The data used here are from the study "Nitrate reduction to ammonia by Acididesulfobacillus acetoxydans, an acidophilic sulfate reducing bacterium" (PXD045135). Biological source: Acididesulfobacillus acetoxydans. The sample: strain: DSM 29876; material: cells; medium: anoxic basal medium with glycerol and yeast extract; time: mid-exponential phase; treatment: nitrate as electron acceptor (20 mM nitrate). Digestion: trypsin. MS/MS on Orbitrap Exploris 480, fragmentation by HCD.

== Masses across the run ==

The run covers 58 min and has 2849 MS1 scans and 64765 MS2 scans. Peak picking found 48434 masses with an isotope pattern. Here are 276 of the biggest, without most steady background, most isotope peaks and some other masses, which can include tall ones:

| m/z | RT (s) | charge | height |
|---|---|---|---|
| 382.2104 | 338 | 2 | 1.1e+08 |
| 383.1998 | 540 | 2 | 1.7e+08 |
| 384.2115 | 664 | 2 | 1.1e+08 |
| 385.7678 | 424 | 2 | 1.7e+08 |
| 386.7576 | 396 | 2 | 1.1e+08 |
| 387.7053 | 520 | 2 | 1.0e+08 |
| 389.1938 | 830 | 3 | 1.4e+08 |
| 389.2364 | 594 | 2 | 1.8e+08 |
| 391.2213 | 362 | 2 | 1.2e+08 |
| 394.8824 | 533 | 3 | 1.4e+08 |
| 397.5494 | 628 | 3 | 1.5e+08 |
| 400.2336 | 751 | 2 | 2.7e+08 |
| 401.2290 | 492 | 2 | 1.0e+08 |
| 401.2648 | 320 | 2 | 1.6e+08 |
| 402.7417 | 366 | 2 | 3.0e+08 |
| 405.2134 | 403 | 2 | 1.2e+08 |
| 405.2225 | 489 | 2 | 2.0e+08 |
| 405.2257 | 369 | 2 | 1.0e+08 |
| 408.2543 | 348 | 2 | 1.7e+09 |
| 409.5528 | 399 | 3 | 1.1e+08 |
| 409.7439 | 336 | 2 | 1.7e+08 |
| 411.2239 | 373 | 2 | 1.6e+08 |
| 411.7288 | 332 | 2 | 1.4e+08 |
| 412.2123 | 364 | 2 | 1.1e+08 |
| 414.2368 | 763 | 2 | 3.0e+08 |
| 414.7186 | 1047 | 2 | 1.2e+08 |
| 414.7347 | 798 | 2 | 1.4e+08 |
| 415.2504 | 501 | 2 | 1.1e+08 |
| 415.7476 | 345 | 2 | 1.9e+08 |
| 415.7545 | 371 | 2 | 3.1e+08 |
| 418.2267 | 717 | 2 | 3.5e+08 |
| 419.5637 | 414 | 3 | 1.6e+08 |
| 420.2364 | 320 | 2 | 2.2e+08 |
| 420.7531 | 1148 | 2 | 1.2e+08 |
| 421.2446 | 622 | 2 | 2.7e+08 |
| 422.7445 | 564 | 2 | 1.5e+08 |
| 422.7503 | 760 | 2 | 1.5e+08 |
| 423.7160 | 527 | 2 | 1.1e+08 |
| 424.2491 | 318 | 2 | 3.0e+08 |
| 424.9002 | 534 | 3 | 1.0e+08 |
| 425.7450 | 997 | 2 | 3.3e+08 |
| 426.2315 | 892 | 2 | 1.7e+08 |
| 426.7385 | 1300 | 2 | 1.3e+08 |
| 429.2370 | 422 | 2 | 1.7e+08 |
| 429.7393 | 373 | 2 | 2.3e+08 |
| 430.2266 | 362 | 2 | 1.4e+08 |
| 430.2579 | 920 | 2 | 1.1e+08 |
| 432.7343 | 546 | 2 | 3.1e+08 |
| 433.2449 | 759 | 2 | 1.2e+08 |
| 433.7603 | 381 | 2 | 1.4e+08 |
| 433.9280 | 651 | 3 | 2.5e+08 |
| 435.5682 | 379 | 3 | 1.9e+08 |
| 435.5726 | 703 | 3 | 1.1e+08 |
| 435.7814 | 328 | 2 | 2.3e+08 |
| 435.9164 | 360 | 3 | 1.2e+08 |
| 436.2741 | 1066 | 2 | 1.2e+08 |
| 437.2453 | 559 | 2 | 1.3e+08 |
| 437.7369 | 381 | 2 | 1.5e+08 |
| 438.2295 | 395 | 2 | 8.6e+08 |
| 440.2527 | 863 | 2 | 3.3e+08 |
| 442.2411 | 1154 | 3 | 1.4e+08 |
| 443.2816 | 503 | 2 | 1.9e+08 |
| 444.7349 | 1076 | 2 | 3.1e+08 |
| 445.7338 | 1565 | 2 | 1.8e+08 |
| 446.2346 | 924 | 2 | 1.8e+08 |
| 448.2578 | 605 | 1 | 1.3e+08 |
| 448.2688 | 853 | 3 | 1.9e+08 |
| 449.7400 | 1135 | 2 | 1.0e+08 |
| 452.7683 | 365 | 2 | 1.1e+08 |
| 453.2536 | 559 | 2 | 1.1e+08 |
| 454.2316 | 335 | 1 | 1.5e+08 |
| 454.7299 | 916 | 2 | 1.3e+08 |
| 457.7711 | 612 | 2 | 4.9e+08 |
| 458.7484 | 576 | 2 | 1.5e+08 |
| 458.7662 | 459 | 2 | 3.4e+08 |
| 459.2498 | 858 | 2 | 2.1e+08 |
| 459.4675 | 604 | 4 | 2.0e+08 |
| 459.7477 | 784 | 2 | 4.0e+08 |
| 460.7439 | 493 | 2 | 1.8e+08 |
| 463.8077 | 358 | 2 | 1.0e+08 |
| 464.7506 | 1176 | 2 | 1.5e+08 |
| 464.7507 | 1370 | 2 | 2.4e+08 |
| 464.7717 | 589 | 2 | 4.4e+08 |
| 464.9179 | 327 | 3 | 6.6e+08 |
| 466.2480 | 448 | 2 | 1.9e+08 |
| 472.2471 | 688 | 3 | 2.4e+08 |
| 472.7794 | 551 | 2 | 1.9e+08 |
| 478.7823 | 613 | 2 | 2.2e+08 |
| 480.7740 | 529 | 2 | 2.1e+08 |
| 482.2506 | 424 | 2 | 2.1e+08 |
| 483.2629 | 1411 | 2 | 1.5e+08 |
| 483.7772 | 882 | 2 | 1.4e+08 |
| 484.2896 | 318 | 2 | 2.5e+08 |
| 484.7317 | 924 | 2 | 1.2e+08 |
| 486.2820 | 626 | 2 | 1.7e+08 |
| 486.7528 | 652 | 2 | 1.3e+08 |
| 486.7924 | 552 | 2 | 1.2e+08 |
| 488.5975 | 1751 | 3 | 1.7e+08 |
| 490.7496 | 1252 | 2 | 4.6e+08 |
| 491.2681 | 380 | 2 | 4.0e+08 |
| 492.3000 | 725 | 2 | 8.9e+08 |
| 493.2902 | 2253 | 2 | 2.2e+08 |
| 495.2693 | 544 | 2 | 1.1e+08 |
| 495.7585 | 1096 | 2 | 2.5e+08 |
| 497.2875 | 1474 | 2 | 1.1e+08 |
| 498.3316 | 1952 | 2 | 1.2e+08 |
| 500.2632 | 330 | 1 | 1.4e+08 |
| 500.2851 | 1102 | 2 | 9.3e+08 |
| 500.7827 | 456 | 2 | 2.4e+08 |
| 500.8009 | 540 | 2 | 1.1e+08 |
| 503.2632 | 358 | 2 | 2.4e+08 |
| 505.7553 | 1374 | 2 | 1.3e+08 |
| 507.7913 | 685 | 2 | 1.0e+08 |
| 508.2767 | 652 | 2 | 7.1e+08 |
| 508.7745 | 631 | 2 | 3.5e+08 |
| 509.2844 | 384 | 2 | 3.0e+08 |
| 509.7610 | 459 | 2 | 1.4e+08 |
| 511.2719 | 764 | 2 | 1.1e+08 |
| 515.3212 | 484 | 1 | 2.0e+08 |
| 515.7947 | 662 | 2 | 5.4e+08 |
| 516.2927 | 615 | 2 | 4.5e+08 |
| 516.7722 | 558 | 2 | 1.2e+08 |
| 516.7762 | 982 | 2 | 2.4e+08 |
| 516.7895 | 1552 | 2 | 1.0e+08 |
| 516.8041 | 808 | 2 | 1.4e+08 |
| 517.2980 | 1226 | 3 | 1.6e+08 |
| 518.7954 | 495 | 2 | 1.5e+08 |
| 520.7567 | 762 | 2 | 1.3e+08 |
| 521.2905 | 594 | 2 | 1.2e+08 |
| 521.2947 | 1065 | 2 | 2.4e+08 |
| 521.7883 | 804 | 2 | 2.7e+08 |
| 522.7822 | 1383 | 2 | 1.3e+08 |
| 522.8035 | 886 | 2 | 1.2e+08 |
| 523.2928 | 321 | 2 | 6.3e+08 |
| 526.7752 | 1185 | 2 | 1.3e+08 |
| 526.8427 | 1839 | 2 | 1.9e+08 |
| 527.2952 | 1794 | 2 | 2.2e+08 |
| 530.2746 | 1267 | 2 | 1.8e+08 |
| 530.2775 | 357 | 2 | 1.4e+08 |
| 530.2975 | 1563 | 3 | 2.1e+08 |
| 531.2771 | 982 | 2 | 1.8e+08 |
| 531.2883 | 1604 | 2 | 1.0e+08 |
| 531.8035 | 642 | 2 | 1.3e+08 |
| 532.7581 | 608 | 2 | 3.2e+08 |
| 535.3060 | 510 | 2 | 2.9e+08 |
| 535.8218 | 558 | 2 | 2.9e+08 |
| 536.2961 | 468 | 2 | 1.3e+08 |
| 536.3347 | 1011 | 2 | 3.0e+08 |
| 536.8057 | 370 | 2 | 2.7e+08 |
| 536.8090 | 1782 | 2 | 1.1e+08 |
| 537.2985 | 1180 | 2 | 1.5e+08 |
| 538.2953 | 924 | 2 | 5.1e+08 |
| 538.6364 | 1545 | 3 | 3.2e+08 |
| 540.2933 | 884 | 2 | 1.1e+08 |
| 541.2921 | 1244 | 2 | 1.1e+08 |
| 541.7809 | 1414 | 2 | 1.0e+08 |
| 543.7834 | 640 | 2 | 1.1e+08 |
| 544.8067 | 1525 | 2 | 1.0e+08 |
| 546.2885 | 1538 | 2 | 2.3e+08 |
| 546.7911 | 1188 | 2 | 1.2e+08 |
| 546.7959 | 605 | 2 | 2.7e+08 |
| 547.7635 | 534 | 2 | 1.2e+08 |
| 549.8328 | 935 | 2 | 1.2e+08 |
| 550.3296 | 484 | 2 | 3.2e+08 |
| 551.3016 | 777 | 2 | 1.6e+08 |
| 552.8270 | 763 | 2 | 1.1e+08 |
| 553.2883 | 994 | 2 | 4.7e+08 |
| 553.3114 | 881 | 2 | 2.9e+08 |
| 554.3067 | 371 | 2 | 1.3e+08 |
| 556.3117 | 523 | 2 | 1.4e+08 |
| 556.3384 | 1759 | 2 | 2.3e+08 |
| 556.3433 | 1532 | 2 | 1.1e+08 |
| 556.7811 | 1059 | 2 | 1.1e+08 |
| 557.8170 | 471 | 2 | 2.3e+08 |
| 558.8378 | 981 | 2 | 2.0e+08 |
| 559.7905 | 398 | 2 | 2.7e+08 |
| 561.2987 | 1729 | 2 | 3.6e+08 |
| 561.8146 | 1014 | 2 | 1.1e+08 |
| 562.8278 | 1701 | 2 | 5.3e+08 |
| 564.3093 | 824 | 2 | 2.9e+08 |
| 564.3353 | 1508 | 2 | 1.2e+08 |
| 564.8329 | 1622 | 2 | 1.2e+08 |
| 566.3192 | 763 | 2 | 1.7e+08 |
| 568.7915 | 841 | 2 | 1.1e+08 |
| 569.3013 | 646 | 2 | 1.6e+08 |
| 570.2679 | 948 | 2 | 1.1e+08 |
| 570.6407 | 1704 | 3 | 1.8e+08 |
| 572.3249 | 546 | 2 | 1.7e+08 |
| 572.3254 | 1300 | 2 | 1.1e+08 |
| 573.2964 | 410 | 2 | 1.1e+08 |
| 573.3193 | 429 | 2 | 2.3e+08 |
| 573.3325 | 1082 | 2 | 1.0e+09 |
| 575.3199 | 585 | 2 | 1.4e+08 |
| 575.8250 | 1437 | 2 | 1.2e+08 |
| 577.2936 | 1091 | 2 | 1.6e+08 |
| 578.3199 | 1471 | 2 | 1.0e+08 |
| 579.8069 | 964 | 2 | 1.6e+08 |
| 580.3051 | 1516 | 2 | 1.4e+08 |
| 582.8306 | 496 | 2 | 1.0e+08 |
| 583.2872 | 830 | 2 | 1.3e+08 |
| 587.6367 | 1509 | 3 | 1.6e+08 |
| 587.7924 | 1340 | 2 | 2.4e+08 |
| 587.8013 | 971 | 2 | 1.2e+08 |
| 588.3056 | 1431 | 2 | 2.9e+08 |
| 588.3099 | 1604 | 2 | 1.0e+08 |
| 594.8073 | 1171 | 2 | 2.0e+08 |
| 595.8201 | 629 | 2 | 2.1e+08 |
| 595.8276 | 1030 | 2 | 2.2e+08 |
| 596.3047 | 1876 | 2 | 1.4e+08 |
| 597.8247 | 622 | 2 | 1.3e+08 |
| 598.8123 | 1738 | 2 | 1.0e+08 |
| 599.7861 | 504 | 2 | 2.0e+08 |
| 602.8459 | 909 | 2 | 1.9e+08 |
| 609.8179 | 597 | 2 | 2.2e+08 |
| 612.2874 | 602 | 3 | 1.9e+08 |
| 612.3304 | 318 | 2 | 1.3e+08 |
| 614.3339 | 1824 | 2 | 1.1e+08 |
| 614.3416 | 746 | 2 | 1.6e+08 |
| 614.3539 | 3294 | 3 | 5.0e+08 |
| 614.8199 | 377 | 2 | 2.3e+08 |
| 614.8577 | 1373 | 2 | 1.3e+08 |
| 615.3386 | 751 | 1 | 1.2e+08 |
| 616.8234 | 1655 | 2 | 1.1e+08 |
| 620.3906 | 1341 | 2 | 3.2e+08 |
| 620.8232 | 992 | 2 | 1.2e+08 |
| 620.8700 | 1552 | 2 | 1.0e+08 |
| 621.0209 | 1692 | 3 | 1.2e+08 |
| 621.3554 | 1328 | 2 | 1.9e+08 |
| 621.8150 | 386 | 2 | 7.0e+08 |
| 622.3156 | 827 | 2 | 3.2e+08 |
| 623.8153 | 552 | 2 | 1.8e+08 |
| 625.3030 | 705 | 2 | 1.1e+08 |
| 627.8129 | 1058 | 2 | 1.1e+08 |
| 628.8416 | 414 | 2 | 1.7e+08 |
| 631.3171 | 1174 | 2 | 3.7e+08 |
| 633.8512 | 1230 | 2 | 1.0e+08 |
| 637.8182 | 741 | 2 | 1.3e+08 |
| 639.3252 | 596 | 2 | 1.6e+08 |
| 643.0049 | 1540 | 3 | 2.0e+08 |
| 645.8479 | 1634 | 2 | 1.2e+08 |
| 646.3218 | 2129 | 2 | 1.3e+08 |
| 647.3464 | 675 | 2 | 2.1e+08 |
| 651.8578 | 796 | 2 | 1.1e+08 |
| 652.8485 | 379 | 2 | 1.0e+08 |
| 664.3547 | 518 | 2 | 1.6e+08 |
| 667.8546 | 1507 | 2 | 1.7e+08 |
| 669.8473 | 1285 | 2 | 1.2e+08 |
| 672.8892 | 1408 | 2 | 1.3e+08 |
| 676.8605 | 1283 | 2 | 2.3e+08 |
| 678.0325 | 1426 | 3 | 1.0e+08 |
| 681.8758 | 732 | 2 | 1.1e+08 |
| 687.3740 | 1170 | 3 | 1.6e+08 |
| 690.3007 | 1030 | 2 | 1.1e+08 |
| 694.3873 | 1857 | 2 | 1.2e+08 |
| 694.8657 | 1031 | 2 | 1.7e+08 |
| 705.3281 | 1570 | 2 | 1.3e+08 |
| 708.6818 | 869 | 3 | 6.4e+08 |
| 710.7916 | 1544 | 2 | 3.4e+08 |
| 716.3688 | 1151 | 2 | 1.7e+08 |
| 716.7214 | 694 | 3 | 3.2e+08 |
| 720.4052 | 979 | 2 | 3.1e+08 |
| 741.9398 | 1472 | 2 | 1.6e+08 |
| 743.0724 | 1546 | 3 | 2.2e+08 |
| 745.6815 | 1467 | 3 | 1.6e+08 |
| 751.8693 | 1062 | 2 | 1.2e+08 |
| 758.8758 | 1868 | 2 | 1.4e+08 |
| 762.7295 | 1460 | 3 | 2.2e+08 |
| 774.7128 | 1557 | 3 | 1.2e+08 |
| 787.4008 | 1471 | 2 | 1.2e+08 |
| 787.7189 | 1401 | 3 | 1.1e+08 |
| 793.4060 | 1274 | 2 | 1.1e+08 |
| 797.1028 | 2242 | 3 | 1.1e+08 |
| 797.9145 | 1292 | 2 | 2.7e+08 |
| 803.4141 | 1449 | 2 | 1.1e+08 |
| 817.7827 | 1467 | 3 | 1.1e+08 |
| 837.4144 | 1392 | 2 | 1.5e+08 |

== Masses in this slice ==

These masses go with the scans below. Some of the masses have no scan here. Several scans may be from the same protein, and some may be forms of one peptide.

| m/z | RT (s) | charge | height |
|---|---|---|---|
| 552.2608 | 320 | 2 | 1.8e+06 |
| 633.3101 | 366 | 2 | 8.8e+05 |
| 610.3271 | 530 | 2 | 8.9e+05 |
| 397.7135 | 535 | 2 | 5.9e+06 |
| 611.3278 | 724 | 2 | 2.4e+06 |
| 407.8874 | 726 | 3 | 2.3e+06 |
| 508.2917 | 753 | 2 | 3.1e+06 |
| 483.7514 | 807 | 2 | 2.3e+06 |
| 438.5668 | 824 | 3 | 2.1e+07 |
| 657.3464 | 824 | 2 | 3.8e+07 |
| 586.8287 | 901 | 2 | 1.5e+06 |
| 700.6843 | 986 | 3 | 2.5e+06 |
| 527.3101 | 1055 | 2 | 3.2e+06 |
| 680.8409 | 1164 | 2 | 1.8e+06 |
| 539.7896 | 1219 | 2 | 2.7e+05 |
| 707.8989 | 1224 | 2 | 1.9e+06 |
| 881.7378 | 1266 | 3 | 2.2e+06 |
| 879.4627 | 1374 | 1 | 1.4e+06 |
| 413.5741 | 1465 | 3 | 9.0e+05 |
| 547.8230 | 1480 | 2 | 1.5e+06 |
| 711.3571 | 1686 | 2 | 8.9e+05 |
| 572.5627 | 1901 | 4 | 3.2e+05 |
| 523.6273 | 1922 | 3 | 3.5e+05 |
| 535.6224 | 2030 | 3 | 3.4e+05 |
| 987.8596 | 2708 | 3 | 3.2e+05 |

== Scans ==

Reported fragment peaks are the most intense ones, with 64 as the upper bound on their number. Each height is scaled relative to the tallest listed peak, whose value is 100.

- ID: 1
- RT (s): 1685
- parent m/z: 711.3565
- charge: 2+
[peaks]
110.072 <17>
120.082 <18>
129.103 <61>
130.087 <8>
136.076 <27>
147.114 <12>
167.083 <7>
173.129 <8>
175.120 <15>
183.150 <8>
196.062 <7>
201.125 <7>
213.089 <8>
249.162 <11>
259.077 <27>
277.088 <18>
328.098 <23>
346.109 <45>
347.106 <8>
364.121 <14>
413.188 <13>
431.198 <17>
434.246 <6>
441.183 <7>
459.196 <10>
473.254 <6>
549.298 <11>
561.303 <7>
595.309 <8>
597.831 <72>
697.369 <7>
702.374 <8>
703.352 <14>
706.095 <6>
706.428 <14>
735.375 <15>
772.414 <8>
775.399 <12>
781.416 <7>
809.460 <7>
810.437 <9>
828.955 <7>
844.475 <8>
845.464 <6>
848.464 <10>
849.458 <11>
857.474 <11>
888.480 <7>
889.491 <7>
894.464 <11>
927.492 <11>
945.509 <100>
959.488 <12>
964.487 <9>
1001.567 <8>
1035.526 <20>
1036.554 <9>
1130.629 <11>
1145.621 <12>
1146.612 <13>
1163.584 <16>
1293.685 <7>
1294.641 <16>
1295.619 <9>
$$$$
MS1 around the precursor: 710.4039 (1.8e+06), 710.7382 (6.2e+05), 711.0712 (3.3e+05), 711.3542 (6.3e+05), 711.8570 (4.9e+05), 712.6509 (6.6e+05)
Peak identities:
  129.103 y1-H2O
  130.087 y1-NH3
  147.114 y1
  213.089 b2-CH4SO
  259.077 b2-H2O
  277.088 b2
  346.109 b3-H2O
  364.121 b3
  434.246 y3
  459.196 b4-H2O
  473.254 y8(2+)
  735.375 y6
  848.464 y7
  927.492 y8-H2O
  945.509 y8
  1145.621 y10
Match: EM[+15.9949]SIPLSVDTWK, almost certain
Protein: Dihydropteroate synthase (DEACI_0549, A0A8S0Y1S9)

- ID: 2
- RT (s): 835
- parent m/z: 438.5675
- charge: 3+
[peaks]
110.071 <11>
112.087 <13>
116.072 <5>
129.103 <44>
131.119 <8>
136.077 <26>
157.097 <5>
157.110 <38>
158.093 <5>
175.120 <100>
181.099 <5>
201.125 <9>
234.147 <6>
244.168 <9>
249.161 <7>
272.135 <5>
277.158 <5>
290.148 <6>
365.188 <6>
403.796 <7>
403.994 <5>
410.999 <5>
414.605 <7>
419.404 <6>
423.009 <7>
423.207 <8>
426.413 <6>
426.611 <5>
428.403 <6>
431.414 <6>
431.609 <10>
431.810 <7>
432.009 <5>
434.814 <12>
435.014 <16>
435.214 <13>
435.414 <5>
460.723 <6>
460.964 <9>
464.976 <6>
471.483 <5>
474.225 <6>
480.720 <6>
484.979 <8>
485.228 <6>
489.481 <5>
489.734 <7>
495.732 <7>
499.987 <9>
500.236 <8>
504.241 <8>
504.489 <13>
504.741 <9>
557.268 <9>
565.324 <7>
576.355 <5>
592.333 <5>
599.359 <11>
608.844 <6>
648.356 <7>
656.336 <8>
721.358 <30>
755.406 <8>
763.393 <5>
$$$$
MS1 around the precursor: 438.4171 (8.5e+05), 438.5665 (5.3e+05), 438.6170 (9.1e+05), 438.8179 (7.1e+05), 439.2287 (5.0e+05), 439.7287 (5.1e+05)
Peak identities:
  110.071 imm(H)
  112.087 imm(R-NH3)
  136.077 imm(Y)
  158.093 y1-NH3
  175.120 y1
  272.135 y2-NH3
  557.268 y4
  656.336 y5
  755.406 y6
Match: YQAPVVVMHNR, highly likely
Protein: Dihydropteroate synthase (DEACI_0549, A0A8S0Y1S9)

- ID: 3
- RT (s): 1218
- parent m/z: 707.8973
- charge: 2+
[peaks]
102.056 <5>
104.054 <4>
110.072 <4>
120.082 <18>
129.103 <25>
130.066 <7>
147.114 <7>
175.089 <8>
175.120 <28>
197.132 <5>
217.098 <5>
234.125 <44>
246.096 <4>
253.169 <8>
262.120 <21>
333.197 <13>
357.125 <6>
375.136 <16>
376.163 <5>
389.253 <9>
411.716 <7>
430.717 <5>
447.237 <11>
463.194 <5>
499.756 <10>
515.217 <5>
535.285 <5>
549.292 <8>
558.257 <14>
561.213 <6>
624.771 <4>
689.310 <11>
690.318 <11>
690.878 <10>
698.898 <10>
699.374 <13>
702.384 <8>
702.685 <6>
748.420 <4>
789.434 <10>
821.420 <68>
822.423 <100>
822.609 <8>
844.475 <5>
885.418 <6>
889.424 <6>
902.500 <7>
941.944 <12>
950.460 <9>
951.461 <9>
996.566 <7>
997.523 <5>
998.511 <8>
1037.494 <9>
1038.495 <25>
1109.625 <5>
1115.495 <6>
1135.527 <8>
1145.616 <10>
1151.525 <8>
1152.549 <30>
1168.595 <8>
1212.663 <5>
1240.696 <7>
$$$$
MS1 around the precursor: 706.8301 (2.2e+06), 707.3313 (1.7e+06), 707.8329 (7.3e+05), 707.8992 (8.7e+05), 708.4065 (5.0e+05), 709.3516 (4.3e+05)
Peak identities:
  102.056 imm(E)
  104.054 imm(M)
  175.120 y1
  253.169 b2-NH3
  698.898 parent-H2O(2+)
  699.374 parent-NH3(2+)
  702.384 y6
  789.434 y7
  902.500 y8
  996.566 b9
  1109.625 b10
  1145.616 y10
  1240.696 b11
Match: LRENLSPSVIMR, almost certain
Protein: aminodeoxychorismate synthase (DEACI_1827, A0A8S0WNA5)
Probable co-eluting peptide: NFNSEPGYDLTR [z=2] - b2 262.120, b3 376.163, y3 389.253, b4 463.194, y7 821.420, y8 950.460, y9 1037.494

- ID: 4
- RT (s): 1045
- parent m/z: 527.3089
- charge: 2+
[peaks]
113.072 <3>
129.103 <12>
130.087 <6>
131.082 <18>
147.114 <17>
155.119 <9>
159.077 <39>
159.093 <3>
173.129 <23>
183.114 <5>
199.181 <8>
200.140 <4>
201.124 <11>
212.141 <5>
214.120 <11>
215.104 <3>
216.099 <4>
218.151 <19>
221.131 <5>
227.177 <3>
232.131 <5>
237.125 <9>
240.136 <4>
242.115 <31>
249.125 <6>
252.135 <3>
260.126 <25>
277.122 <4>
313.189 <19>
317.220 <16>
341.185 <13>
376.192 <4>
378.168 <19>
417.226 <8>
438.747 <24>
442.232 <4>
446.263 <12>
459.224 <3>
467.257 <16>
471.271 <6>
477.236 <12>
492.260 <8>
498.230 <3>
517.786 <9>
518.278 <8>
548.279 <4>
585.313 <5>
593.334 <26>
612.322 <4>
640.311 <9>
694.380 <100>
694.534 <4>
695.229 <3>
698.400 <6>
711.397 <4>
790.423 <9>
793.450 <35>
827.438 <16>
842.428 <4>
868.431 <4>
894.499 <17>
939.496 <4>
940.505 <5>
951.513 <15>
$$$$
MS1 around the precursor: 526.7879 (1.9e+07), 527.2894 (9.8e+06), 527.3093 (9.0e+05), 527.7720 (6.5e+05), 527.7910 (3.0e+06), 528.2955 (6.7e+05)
Peak identities:
  199.181 a2
  227.177 b2
  341.185 y6-NH3(2+)
  471.271 y4
  585.313 y5
  698.400 y6
  827.438 y7
Match: ILEINPQAR, highly likely
Protein: Dinucleotide-utilizing enzyme possibly involved in molybdopterin or thiamin biosynthesis (DEACI_2556, A0A8S0XC64)
Probable co-eluting peptide: TGTVTFEVAK [z=2] - y1 147.114, b2 159.077, y2 218.151, b3 260.126, y3 317.220, y4 446.263, y5 593.334, y6 694.380, y7 793.450, y8 894.499

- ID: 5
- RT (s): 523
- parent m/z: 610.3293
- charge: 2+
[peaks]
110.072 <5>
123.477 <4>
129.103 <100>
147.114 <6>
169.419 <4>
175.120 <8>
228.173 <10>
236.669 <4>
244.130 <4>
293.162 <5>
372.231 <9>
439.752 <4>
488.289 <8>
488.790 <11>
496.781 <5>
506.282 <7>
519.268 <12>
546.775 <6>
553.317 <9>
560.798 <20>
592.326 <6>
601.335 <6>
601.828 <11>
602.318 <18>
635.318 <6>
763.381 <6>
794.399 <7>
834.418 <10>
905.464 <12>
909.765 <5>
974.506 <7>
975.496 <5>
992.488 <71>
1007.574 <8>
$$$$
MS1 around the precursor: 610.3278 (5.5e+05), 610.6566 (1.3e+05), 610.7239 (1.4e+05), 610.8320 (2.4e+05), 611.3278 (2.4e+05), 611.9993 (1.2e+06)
Peak identities:
  175.120 y1
  228.173 b2
  506.282 y4
  560.798 y10(2+)
  601.335 parent-H2O(2+)
  635.318 y5
  763.381 y6
  834.418 y7
  905.464 y8
  992.488 y9
Match: VKSAAQESMLR, almost certain
Protein: Cobyrinate a,c-diamide synthase (cbiA, A0A8S0WZD9)

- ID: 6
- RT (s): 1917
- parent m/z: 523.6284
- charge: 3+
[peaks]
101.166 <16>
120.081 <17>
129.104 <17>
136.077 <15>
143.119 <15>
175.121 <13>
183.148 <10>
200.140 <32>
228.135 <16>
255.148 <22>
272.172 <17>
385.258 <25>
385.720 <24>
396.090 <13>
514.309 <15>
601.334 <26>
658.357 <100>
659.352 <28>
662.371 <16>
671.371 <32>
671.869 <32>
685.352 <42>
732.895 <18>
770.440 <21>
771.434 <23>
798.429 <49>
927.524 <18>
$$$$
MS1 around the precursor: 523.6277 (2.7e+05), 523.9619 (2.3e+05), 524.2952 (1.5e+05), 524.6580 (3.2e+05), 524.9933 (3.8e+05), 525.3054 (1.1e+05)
Peak identities:
  175.121 y1
  200.140 a2
  228.135 b2
  255.148 y2-NH3
  272.172 y2
  385.258 y3
  514.309 y4
  601.334 y5
  658.357 y6
  662.371 y11-H2O(2+)
  671.371 y11(2+)
  671.869 y11(2+) isotope
  685.352 b5
  770.440 a6
  771.434 y7
  798.429 b6
Match: NLDRWLLGSELPR, almost certain
Protein: Cobyrinate a,c-diamide synthase (cbiA, A0A8S0WZD9)

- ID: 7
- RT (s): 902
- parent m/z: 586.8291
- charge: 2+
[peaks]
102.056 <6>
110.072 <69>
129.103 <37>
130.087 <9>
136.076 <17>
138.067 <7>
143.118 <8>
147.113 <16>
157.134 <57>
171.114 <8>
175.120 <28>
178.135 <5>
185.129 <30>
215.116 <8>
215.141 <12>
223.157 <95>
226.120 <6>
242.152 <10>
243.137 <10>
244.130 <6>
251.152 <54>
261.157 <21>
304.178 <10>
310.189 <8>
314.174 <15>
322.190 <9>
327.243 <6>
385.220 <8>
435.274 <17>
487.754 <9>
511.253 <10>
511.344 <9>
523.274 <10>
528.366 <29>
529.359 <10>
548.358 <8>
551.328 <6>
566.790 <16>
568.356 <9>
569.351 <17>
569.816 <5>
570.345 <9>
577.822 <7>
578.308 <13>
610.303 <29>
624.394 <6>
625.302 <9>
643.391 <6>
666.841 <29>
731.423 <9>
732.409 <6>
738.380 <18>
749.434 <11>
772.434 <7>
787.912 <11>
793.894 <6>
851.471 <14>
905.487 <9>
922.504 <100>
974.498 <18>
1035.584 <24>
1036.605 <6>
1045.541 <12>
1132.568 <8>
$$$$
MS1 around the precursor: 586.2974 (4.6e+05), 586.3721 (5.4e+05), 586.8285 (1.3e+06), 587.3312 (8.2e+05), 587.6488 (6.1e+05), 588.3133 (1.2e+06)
Peak identities:
  110.072 imm(H)
  129.103 y1-H2O
  130.087 y1-NH3
  136.076 imm(Y)
  147.113 y1
  157.134 internal IA-CO
  185.129 internal IA
  223.157 a2
  244.130 y2-NH3
  251.152 b2
  261.157 y2
  304.178 b3-H2O
  322.190 b3
  435.274 b4
  511.253 y4
  548.358 b5
  577.822 parent-H2O(2+)
  625.302 y5
  731.423 b7-H2O
  732.409 b7-NH3
  738.380 y6
  749.434 b7
  851.471 y7
  922.504 y8
  1035.584 y9
Match: HIAILNSYNK, almost certain
Protein: DNA replication and repair protein RecF (recF, A0A8S0WL47)

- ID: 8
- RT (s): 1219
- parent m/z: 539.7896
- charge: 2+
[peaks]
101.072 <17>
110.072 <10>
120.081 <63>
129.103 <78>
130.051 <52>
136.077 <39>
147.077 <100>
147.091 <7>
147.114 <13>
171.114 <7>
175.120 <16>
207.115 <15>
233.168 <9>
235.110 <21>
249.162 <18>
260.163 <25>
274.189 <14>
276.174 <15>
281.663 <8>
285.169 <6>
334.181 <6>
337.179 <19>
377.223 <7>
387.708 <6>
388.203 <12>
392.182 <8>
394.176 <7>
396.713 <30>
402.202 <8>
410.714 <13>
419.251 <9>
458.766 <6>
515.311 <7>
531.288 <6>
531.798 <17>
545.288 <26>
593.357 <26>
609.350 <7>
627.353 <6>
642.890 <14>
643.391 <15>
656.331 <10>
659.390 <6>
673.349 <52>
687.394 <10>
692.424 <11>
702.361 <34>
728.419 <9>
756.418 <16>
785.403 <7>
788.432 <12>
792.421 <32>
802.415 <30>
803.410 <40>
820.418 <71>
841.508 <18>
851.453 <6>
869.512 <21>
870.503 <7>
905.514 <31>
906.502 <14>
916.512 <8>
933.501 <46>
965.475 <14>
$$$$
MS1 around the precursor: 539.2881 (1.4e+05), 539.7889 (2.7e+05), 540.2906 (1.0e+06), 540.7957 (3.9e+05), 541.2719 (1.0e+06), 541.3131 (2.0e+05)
Peak identities:
  120.081 imm(F)
  175.120 y1
  276.174 b2
  377.223 b3
  402.202 y7(2+)
  419.251 y3
  531.288 parent-NH3(2+)
  702.361 y6
  785.403 y7-H2O
  803.410 y7
Match: FKTPADMLR, highly likely
Protein: 2-oxoglutarate synthase subunit KorB (DEACI_2106, A0A8S0W836)
Probable co-eluting peptide: QRLM[+15.9949]QFLQ [z=2] - y1 147.077, y2 260.163, b2 285.169, b4 545.288, b5 673.349, b6 820.418, b7 933.501

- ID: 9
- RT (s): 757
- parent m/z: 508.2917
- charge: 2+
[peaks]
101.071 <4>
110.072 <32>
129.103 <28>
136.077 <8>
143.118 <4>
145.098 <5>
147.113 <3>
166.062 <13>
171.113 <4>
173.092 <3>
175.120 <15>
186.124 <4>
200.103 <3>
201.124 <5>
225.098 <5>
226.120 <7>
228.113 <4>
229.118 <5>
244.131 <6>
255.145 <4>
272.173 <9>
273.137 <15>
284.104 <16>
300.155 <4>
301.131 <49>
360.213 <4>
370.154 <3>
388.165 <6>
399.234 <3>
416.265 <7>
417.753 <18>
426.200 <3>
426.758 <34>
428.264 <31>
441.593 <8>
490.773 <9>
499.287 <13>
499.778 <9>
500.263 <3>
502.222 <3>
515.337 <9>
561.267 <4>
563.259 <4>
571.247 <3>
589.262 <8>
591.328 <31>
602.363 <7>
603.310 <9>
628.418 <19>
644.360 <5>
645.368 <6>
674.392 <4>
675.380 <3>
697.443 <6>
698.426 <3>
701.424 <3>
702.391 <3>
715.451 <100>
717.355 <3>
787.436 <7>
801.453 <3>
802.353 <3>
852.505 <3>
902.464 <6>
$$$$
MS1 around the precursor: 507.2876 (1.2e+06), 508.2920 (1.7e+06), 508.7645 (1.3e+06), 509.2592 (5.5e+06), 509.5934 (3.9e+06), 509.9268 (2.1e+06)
Peak identities:
  101.071 imm(Q)
  110.072 imm(H)
  136.077 imm(Y)
  175.120 y1
  201.124 internal SL
  225.098 internal HS
  273.137 a2
  301.131 b2
  370.154 b3-H2O
  388.165 b3
  399.234 y3-NH3
  416.265 y3
  417.753 y7-H2O(2+)
  426.758 y7(2+)
  499.287 parent-H2O(2+)
  499.778 parent-NH3(2+)
  515.337 y4
  628.418 y5
  697.443 y6-H2O
  698.426 y6-NH3
  715.451 y6
  852.505 y7
Match: YHSLVLQR, almost certain
Protein: aminodeoxychorismate synthase (DEACI_1827, A0A8S0WNA5)

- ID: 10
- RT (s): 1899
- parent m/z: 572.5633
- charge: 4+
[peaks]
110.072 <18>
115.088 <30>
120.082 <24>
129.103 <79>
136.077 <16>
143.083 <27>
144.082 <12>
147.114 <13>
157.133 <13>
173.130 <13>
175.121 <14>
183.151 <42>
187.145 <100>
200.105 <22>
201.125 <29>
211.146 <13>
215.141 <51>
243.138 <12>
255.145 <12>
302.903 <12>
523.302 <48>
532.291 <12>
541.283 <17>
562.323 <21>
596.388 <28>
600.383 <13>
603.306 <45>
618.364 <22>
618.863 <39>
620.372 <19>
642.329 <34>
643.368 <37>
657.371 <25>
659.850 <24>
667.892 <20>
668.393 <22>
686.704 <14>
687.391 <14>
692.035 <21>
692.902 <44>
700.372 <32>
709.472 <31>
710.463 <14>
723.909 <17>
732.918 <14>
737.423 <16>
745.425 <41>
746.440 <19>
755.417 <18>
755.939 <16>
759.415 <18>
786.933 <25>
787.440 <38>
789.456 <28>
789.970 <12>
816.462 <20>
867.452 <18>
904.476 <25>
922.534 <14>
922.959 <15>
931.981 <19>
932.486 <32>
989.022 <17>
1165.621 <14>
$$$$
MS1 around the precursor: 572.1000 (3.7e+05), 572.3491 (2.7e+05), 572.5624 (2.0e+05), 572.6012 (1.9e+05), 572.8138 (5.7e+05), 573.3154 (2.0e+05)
Peak identities:
  110.072 imm(H)
  120.082 imm(F)
  129.103 y1-H2O
  147.114 y1
  187.145 a2
  215.141 b2
  541.283 y5
  642.329 y6
  755.417 y7
  867.452 y16(2+)
  922.959 y17-H2O(2+)
  931.981 y17(2+)
  932.486 y17(2+) isotope
  1165.621 y11
Match: TLPLEGVQFHPEAILTEAGHK, highly likely
Protein: aminodeoxychorismate synthase (DEACI_1827, A0A8S0WNA5)

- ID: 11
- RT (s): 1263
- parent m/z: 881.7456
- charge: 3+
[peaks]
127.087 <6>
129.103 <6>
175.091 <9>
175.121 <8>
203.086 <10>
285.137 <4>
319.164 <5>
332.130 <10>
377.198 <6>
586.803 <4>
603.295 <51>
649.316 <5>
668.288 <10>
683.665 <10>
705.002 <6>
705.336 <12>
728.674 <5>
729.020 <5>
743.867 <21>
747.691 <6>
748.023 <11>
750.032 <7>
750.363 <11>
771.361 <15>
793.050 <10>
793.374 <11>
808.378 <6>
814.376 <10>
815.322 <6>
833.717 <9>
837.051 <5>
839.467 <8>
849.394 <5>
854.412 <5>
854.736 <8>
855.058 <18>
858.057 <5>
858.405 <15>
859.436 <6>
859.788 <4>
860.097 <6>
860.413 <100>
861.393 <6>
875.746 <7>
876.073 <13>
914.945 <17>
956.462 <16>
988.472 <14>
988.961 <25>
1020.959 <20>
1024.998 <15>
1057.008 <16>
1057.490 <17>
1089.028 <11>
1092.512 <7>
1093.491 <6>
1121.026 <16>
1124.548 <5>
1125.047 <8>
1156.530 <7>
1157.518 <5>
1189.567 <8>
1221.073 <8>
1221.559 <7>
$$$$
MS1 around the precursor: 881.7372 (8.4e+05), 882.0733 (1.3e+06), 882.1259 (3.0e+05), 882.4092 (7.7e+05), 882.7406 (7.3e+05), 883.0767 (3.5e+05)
Peak identities:
  175.091 a2
  175.121 y1
  203.086 b2
  332.130 b3
  377.198 y3
  586.803 y10(2+)
  603.295 y5
  668.288 b7
  743.867 y12(2+)
  771.361 y20(3+)
  814.376 y21(3+)
  815.322 b8
  849.394 y14-H2O(2+)
  858.057 y22(3+)
  858.405 y14(2+)
  875.746 parent-H2O(3+)
  876.073 parent-NH3(3+)
  914.945 y15(2+)
  956.462 y16-CH4SO(2+)
  988.472 y16(2+)
  1020.959 b18(2+)
  1024.998 y17-CH4SO(2+)
  1057.008 y17(2+)
  1089.028 y19-CH4SO(2+)
  1092.512 y18(2+)
  1121.026 y19(2+)
  1124.548 y20-CH4SO(2+)
  1125.047 y20-CH4SO(2+) isotope
  1156.530 y20(2+)
  1221.073 y21(2+)
Match: AMEAGAHM[+15.9949]INDQWGLQRDPEMAR, highly likely
Protein: Dihydropteroate synthase (DEACI_0549, A0A8S0Y1S9)

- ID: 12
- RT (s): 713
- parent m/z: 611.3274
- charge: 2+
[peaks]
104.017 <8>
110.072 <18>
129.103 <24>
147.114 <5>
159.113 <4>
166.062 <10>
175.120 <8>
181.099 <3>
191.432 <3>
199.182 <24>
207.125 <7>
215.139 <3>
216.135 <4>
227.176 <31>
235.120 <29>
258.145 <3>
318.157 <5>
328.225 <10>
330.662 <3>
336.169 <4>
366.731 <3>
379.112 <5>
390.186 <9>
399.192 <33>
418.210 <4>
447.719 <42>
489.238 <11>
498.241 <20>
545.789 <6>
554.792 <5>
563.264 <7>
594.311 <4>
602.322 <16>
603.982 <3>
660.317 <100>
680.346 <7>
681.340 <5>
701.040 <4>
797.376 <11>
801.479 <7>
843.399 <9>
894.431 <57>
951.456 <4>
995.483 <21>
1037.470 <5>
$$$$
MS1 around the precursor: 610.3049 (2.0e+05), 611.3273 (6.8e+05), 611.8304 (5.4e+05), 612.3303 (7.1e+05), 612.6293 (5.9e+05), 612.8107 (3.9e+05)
Peak identities:
  110.072 imm(H)
  175.120 y1
  199.182 a2
  207.125 internal PH-CO
  215.139 internal LT
  227.176 b2
  235.120 internal PH
  318.157 internal TPH-H2O
  328.225 b3
  330.662 y6(2+)
  336.169 internal TPH
  390.186 y7-H2O(2+)
  399.192 y7(2+)
  447.719 y8(2+)
  489.238 y9-H2O(2+)
  498.241 y9(2+)
  563.264 y5
  602.322 parent-H2O(2+)
  660.317 y6
  797.376 y7
  894.431 y8
  995.483 y9
Match: ILTPHPGEMAR, almost certain
Protein: Bifunctional NAD(P)H-hydrate repair enzyme (nnrE, A0A8S0Y2D9)

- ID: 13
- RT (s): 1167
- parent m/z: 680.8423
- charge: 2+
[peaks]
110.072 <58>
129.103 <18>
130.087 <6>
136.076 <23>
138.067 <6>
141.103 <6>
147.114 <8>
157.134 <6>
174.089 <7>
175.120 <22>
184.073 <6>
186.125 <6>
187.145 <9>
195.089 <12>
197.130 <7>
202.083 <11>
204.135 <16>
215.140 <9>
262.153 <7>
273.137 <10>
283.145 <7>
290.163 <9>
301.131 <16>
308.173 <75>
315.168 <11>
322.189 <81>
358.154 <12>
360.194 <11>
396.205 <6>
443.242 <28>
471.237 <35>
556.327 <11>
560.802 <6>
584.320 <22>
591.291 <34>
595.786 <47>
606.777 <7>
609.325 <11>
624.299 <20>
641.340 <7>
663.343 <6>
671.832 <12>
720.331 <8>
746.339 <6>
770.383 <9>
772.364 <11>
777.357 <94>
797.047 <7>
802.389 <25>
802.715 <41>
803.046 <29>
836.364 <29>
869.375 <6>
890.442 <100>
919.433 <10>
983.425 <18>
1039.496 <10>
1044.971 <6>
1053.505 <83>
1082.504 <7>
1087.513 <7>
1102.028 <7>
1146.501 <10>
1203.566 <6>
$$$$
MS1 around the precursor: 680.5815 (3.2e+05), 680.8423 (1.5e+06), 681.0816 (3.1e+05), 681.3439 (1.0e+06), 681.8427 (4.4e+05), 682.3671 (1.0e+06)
Peak identities:
  110.072 imm(H)
  136.076 imm(Y)
  175.120 y1
  195.089 internal GH
  273.137 internal HY-CO
  290.163 b3-H2O
  301.131 internal HY
  308.173 b3
  322.189 y2
  358.154 internal GHY
  443.242 a4
  471.237 b4
  556.327 a5
  584.320 b5
  591.291 y5
  595.786 y10(2+)
  624.299 y11(2+)
  641.340 b6
  671.832 parent-H2O(2+)
  720.331 y6
  770.383 b7
  777.357 y7
  890.442 y8
  1039.496 b10
  1053.505 y9
Match: LGHYLGEGPDFR, almost certain
Protein: Bifunctional NAD(P)H-hydrate repair enzyme (nnrE, A0A8S0Y2D9)

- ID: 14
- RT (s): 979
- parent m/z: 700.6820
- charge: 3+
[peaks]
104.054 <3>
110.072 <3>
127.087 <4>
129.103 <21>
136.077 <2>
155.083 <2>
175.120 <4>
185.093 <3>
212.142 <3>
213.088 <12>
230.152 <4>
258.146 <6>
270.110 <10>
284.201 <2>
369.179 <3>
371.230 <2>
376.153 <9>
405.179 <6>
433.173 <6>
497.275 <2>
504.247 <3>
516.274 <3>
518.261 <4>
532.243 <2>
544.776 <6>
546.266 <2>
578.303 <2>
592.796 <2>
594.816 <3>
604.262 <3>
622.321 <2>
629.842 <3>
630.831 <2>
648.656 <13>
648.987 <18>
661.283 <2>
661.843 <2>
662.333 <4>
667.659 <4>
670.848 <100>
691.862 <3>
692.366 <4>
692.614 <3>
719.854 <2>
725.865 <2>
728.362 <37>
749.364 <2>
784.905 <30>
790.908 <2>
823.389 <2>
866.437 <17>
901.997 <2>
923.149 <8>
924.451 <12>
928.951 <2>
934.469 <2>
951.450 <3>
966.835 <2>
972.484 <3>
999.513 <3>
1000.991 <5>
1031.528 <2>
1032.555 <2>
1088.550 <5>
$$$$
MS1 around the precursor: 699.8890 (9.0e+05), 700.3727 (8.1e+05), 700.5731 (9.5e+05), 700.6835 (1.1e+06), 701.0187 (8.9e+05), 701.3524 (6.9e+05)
Peak identities:
  110.072 imm(H)
  127.087 internal GP-CO
  129.103 a2
  136.077 imm(Y)
  155.083 internal GP
  175.120 y1
  185.093 internal PS
  213.088 internal PD
  270.110 internal GPD
  369.179 b4
  376.153 internal PDY
  433.173 internal GPDY
  497.275 y10(2+)
  504.247 a5
  532.243 b5
  604.262 internal PDYID
  622.321 y12(2+)
  648.656 y18(3+)
  648.987 y18(3+) isotope
  661.843 y13-H2O(2+)
  662.333 y13-NH3(2+)
  667.659 y19(3+)
  670.848 y13(2+)
  719.854 y14-NH3(2+)
  728.362 y14(2+)
  784.905 y15(2+)
  866.437 y16(2+)
  972.484 y18(2+)
  1000.991 y19(2+)
Match: VGPDYIDPSYHAAATGRPGR, highly likely
Protein: Cobyrinate a,c-diamide synthase (cbiA, A0A8S0WZD9)

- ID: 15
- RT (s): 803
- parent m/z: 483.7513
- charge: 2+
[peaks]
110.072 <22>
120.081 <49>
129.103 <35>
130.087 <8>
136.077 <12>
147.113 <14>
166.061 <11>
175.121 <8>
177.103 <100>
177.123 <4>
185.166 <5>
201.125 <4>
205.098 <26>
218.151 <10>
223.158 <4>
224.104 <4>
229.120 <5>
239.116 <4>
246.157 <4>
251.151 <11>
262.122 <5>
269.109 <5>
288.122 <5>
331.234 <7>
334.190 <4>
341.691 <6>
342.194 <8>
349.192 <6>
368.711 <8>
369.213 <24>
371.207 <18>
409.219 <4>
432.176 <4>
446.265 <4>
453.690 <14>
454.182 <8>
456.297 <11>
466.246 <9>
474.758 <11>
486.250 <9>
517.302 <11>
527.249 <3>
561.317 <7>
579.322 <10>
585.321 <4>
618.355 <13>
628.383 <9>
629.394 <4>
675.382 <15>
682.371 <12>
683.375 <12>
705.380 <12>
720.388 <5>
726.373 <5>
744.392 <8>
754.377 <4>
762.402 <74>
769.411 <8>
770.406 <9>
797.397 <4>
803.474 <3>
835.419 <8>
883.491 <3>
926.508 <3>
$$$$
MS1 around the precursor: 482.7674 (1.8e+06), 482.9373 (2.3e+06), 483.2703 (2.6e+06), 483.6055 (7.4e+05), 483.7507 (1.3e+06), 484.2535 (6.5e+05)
Peak identities:
  120.081 imm(F)
  129.103 y1-H2O
  130.087 y1-NH3
  147.113 y1
  177.103 a2
  201.125 y2-NH3
  205.098 b2
  218.151 y2
  229.120 internal DI
  262.122 b3
  288.122 internal TAD
  331.234 y3
  446.265 y4
  517.302 y5
  618.355 y6
  705.380 y7
  744.392 y8-H2O
  762.402 y8
Match: GFGSTADIAK, almost certain
Protein: Cobyrinate a,c-diamide synthase (cbiA, A0A8S0WZD9)
Probable co-eluting peptide: IHTGIGVSPVHMAK [z=3] - b2 251.151, y3 349.192, b4 409.219, y4 486.250, y5 585.321, y6 682.371, y7 769.411

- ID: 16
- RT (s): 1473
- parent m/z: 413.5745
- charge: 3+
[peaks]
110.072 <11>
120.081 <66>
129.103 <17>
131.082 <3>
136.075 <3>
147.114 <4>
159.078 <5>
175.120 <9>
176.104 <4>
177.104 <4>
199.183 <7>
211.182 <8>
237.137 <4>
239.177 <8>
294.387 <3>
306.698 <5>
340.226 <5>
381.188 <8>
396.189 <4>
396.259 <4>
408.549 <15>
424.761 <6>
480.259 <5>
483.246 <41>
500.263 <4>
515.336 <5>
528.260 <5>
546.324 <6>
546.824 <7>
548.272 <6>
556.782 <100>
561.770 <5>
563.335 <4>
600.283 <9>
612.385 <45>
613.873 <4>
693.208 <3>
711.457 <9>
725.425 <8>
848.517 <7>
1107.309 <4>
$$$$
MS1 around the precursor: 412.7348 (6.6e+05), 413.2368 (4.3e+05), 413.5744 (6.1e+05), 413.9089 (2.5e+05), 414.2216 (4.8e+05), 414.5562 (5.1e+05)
Peak identities:
  110.072 imm(H)
  120.081 imm(F)
  175.120 y1
  177.104 a2
  306.698 y5(2+)
  381.188 internal GSVH
  424.761 y7(2+)
  500.263 a5
  515.336 y4
  528.260 b5
  546.324 y10(2+)
  546.824 y10(2+) isotope
  612.385 y5
  711.457 y6
  848.517 y7
Match: FGSVHVPNLIR, almost certain
Protein: aminodeoxychorismate synthase (DEACI_1827, A0A8S0WNA5)

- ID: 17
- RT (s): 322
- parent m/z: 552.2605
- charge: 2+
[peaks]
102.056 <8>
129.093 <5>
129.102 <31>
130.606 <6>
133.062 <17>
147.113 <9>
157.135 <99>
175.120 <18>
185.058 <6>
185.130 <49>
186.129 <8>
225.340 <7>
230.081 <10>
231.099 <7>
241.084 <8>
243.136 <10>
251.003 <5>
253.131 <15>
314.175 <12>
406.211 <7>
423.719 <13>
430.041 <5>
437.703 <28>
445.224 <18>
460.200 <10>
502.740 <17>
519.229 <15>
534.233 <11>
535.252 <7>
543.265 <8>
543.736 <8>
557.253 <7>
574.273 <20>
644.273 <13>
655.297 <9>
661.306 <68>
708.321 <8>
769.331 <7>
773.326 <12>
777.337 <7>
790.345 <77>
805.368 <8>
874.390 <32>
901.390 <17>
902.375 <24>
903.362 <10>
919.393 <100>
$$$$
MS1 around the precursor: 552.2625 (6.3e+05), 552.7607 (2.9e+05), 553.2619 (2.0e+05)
Peak identities:
  102.056 imm(E)
  133.062 y1
  157.135 a2
  185.130 b2
  230.081 y3-NH3
  243.136 internal LE
  314.175 b3
  460.200 y10(2+)
  574.273 y7
  644.273 y8-NH3
  661.306 y8
  773.326 y9-NH3
  790.345 y9
  901.390 y10-H2O
  919.393 y10
Match: ALEESGRGGGGN, highly likely
Protein: Bifunctional NAD(P)H-hydrate repair enzyme (nnrE, A0A8S0Y2D9)

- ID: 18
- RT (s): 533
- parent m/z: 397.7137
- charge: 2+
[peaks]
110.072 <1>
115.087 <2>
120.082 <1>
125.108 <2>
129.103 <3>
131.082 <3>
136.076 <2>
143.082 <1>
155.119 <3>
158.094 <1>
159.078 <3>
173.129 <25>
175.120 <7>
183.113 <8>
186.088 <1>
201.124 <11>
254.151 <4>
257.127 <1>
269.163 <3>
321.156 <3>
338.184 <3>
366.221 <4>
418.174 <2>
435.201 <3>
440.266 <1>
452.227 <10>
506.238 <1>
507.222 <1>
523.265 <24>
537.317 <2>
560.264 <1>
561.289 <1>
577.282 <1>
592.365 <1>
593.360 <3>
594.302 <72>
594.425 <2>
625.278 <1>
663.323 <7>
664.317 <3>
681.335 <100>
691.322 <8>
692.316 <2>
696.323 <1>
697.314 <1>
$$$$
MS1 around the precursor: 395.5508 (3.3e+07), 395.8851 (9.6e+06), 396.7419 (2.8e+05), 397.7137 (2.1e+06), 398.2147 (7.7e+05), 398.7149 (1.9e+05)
Peak identities:
  115.087 internal AA-CO
  131.082 internal SA-CO
  136.076 imm(Y)
  143.082 internal AA
  158.094 y1-NH3
  159.078 internal SA
  173.129 a2
  175.120 y1
  183.113 b2-H2O
  186.088 internal AN
  201.124 b2
  254.151 b3-H2O
  257.127 internal AAN
  321.156 y2-NH3
  338.184 y2
  435.201 y3-NH3
  452.227 y3
  506.238 y4-NH3
  523.265 y4
  594.302 y5
  663.323 y6-H2O
  681.335 y6
Match: LSAANYR, almost certain
Protein: Dinucleotide-utilizing enzyme possibly involved in molybdopterin or thiamin biosynthesis (DEACI_2556, A0A8S0XC64)

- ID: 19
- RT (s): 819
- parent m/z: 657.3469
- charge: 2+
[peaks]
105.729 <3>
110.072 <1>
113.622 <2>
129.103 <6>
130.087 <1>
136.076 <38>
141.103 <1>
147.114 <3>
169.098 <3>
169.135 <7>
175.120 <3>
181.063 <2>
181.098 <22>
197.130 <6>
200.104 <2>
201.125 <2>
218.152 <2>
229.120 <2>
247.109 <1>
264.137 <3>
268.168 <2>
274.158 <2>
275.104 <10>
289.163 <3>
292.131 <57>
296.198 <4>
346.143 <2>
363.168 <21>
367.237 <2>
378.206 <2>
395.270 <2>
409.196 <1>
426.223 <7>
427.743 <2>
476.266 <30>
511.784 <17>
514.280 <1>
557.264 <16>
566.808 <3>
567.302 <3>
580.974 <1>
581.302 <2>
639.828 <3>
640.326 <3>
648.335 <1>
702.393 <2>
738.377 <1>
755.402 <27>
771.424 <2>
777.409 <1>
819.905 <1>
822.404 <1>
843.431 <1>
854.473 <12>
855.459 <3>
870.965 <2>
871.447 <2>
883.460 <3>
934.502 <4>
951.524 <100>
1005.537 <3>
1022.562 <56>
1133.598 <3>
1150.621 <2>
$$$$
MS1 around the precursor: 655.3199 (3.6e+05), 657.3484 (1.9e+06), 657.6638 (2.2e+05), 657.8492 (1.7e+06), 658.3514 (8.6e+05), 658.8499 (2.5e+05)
Same neutral mass as scan 2, in a different charge state and at about the same time. The peaks in common include scan 2's y1, y4 and y6.
Peak identities:
  110.072 imm(H)
  136.076 imm(Y)
  141.103 internal AP-CO
  169.098 internal AP
  169.135 internal PV-CO
  175.120 y1
  197.130 internal PV
  200.104 internal QA
  264.137 a2
  268.168 internal APV
  275.104 b2-NH3
  289.163 y2
  292.131 b2
  296.198 internal PVV
  346.143 b3-NH3
  363.168 b3
  367.237 internal APVV
  378.206 y6(2+)
  395.270 internal PVVV
  409.196 y3-NH3
  426.223 y3
  427.743 y7(2+)
  476.266 y8(2+)
  511.784 y9(2+)
  557.264 y4
  567.302 y10-NH3(2+)
  648.335 parent-H2O(2+)
  738.377 y6-NH3
  755.402 y6
  854.473 y7
  871.447 b8-NH3
  934.502 y8-NH3
  951.524 y8
  1005.537 y9-NH3
  1022.562 y9
  1133.598 y10-NH3
  1150.621 y10
Match: YQAPVVVMHNR, almost certain
Protein: Dihydropteroate synthase (DEACI_0549, A0A8S0Y1S9)

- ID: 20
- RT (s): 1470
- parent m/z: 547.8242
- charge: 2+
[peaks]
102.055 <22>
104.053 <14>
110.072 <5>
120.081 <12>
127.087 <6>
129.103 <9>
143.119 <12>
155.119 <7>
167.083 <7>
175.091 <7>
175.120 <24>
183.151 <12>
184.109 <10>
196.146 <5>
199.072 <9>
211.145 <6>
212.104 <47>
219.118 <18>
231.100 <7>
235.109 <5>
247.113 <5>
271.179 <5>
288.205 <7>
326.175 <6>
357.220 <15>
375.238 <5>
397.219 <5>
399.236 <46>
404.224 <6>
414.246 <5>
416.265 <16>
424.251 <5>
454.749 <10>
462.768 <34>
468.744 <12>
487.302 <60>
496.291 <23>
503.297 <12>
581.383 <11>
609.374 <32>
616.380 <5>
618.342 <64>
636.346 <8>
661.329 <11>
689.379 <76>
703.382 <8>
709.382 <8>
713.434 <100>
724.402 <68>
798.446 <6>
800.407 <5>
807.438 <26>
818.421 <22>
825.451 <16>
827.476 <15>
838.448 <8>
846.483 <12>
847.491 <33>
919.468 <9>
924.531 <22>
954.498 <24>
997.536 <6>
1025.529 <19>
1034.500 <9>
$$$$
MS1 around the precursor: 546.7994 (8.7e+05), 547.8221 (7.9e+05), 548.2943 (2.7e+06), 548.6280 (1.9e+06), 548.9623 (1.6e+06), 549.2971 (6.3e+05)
Peak identities:
  143.119 a2
  175.120 y1
  357.220 y6(2+)
  375.238 y3
  414.246 y7(2+)
  462.768 y8(2+)
  503.297 y4
  616.380 y5
  703.382 b7-NH3
  713.434 y6
  827.476 y7
  924.531 y8
Match: GLPNPLQVTR, almost certain
Protein: aminodeoxychorismate synthase (DEACI_1827, A0A8S0WNA5)
Probable co-eluting peptide: RIEPLDTEAMAQIR [z=3] - y2 288.205, b3 399.236, y3 416.265, y4 487.302, b4 496.291, b5 609.374, y5 618.342, y6 689.379, b6 724.402, y7 818.421, b7 825.451, y8 919.468, b8 954.498, b9 1025.529, y9 1034.500

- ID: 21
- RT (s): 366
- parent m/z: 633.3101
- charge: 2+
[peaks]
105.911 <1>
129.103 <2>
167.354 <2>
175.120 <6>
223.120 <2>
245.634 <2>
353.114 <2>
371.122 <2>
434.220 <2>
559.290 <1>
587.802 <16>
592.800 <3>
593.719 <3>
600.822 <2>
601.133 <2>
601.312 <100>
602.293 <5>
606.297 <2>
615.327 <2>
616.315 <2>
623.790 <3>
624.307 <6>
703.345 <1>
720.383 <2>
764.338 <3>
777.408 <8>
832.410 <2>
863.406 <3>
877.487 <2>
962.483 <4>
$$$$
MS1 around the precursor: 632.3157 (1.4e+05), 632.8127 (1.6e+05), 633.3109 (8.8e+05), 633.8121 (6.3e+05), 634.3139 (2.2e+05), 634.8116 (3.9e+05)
Peak identities:
  175.120 y1
  434.220 y3
  601.312 parent-CH4SO(2+)
  616.315 b5
  624.307 parent-H2O(2+)
  703.345 b6
  764.338 y6
  832.410 b7
  863.406 y7
  962.483 y8
Match: M[+15.9949]RVVNSEQMR, almost certain
Protein: Bifunctional NAD(P)H-hydrate repair enzyme (nnrE, A0A8S0Y2D9)

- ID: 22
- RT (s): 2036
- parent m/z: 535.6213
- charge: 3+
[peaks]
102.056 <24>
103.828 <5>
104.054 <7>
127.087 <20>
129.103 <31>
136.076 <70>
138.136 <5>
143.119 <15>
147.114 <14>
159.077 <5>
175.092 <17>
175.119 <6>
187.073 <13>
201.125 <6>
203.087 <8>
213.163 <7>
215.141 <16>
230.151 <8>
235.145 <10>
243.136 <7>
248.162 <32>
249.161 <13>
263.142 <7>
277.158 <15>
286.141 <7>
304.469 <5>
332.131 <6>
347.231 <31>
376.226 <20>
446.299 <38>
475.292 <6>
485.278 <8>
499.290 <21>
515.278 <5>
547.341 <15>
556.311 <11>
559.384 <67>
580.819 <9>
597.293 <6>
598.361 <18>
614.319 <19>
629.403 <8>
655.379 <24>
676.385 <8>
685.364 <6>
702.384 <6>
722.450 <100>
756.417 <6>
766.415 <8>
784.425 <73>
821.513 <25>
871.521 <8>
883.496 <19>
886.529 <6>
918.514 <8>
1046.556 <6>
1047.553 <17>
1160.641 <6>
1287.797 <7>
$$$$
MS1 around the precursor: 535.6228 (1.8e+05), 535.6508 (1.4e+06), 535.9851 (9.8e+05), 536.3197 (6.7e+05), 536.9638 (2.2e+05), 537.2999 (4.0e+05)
Peak identities:
  102.056 imm(E)
  104.054 imm(M)
  175.092 a2
  175.119 y1
  203.087 b2
  332.131 b3
  515.278 y8-H2O(2+)
  547.341 y4
  580.819 y9(2+)
  676.385 y5
  918.514 y7
  1047.553 y8
  1160.641 y9
Match: AMEIIEELEPFKR, highly likely
Protein: aminodeoxychorismate synthase (DEACI_1827, A0A8S0WNA5)
Probable co-eluting peptide: GLKAEVGEVYLVVTK [z=3] - y1 147.114, y2 248.162, y3 347.231, y4 446.299, b5 499.290, y5 559.384, b6 598.361, y6 722.450, b8 784.425, b9 883.496, b10 1046.556

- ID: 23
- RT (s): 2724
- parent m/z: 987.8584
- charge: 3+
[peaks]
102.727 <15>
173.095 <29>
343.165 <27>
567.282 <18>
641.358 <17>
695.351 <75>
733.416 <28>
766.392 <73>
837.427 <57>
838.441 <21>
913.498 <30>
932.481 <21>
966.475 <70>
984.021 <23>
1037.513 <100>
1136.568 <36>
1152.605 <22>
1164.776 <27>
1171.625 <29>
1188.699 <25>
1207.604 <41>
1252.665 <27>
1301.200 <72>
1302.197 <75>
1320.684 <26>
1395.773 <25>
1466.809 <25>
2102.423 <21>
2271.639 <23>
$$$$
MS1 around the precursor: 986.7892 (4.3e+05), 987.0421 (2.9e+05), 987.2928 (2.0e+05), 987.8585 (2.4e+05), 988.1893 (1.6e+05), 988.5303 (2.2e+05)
Peak identities:
  173.095 b2
  343.165 b4-H2O
  567.282 y5
  695.351 y7
  766.392 y8
  837.427 y9
  913.498 b17(2+)
  966.475 y10
  1037.513 y11
  1136.568 y12
  1207.604 y13
  1252.665 y24(2+)
  1301.200 y25(2+)
  1320.684 y14
Match: ATTSPYGNLERPLQLLAVAEAAGATYGAR, highly likely
Protein: 2-oxoglutarate synthase subunit KorB (DEACI_2106, A0A8S0W836)

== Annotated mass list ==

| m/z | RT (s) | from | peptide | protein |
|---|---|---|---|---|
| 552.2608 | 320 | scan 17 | ALEESGRGGGGN | nnrE |
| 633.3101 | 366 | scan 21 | M[+15.9949]RVVNSEQMR | nnrE |
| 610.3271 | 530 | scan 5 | VKSAAQESMLR | cbiA |
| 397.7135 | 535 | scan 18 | LSAANYR | Dinucleotide-utilizing enzyme possibly involved in molybdopterin or thiamin biosynthesis (A0A8S0XC64) |
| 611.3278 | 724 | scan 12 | ILTPHPGEMAR | nnrE |
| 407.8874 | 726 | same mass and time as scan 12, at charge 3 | ILTPHPGEMAR | nnrE |
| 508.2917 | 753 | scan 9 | YHSLVLQR | aminodeoxychorismate synthase (A0A8S0WNA5) |
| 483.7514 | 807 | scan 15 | GFGSTADIAK | cbiA |
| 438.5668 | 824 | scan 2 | YQAPVVVMHNR | Dihydropteroate synthase (A0A8S0Y1S9) |
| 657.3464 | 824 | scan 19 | YQAPVVVMHNR | Dihydropteroate synthase (A0A8S0Y1S9) |
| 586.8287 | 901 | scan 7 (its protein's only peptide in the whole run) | HIAILNSYNK | recF (rests on one peptide) |
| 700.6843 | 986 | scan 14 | VGPDYIDPSYHAAATGRPGR | cbiA |
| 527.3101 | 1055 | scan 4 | ILEINPQAR | Dinucleotide-utilizing enzyme possibly involved in molybdopterin or thiamin biosynthesis (A0A8S0XC64) |
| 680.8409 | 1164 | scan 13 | LGHYLGEGPDFR | nnrE |
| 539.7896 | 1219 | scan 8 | FKTPADMLR | 2-oxoglutarate synthase subunit KorB (A0A8S0W836) |
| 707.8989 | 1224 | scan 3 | LRENLSPSVIMR | aminodeoxychorismate synthase (A0A8S0WNA5) |
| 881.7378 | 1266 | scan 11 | AMEAGAHM[+15.9949]INDQWGLQRDPEMAR | Dihydropteroate synthase (A0A8S0Y1S9) |
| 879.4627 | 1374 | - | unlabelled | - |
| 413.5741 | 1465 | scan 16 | FGSVHVPNLIR | aminodeoxychorismate synthase (A0A8S0WNA5) |
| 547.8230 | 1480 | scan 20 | GLPNPLQVTR | aminodeoxychorismate synthase (A0A8S0WNA5) |
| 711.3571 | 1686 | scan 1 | EM[+15.9949]SIPLSVDTWK | Dihydropteroate synthase (A0A8S0Y1S9) |
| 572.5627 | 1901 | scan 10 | TLPLEGVQFHPEAILTEAGHK | aminodeoxychorismate synthase (A0A8S0WNA5) |
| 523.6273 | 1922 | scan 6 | NLDRWLLGSELPR | cbiA |
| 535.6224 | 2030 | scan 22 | AMEIIEELEPFKR | aminodeoxychorismate synthase (A0A8S0WNA5) |
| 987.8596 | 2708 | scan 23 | ATTSPYGNLERPLQLLAVAEAAGATYGAR | 2-oxoglutarate synthase subunit KorB (A0A8S0W836) |

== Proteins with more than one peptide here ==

- Scans 1, 2, 11 and 19: 3 peptides of Dihydropteroate synthase (DEACI_0549, A0A8S0Y1S9). These scans cover residues 214-225, 232-254 and 259-269 of its 404 residues.
- Scans 3, 9, 10, 16, 20 and 22: 6 peptides of aminodeoxychorismate synthase (DEACI_1827, A0A8S0WNA5). These scans cover residues 117-134, 159-179, 544-554, 572-583 and 599-611 of its 687 residues.
- Scans 4 and 18: 2 peptides of Dinucleotide-utilizing enzyme possibly involved in molybdopterin or thiamin biosynthesis (DEACI_2556, A0A8S0XC64). These scans cover residues 85-93 and 151-157 of its 250 residues.
- Scans 5, 6, 14 and 15: 4 peptides of Cobyrinate a,c-diamide synthase (cbiA, A0A8S0WZD9). These scans cover residues 40-72, 100-109 and 152-162 of its 525 residues.
- Scans 8 and 23: 2 peptides of 2-oxoglutarate synthase subunit KorB (DEACI_2106, A0A8S0W836). These scans cover residues 143-171 and 212-220 of its 268 residues.
- Scans 12, 13, 17 and 21: 4 peptides of Bifunctional NAD(P)H-hydrate repair enzyme (nnrE, A0A8S0Y2D9). These scans cover residues 1-10, 198-209, 388-398 and 517-528 of its 528 residues.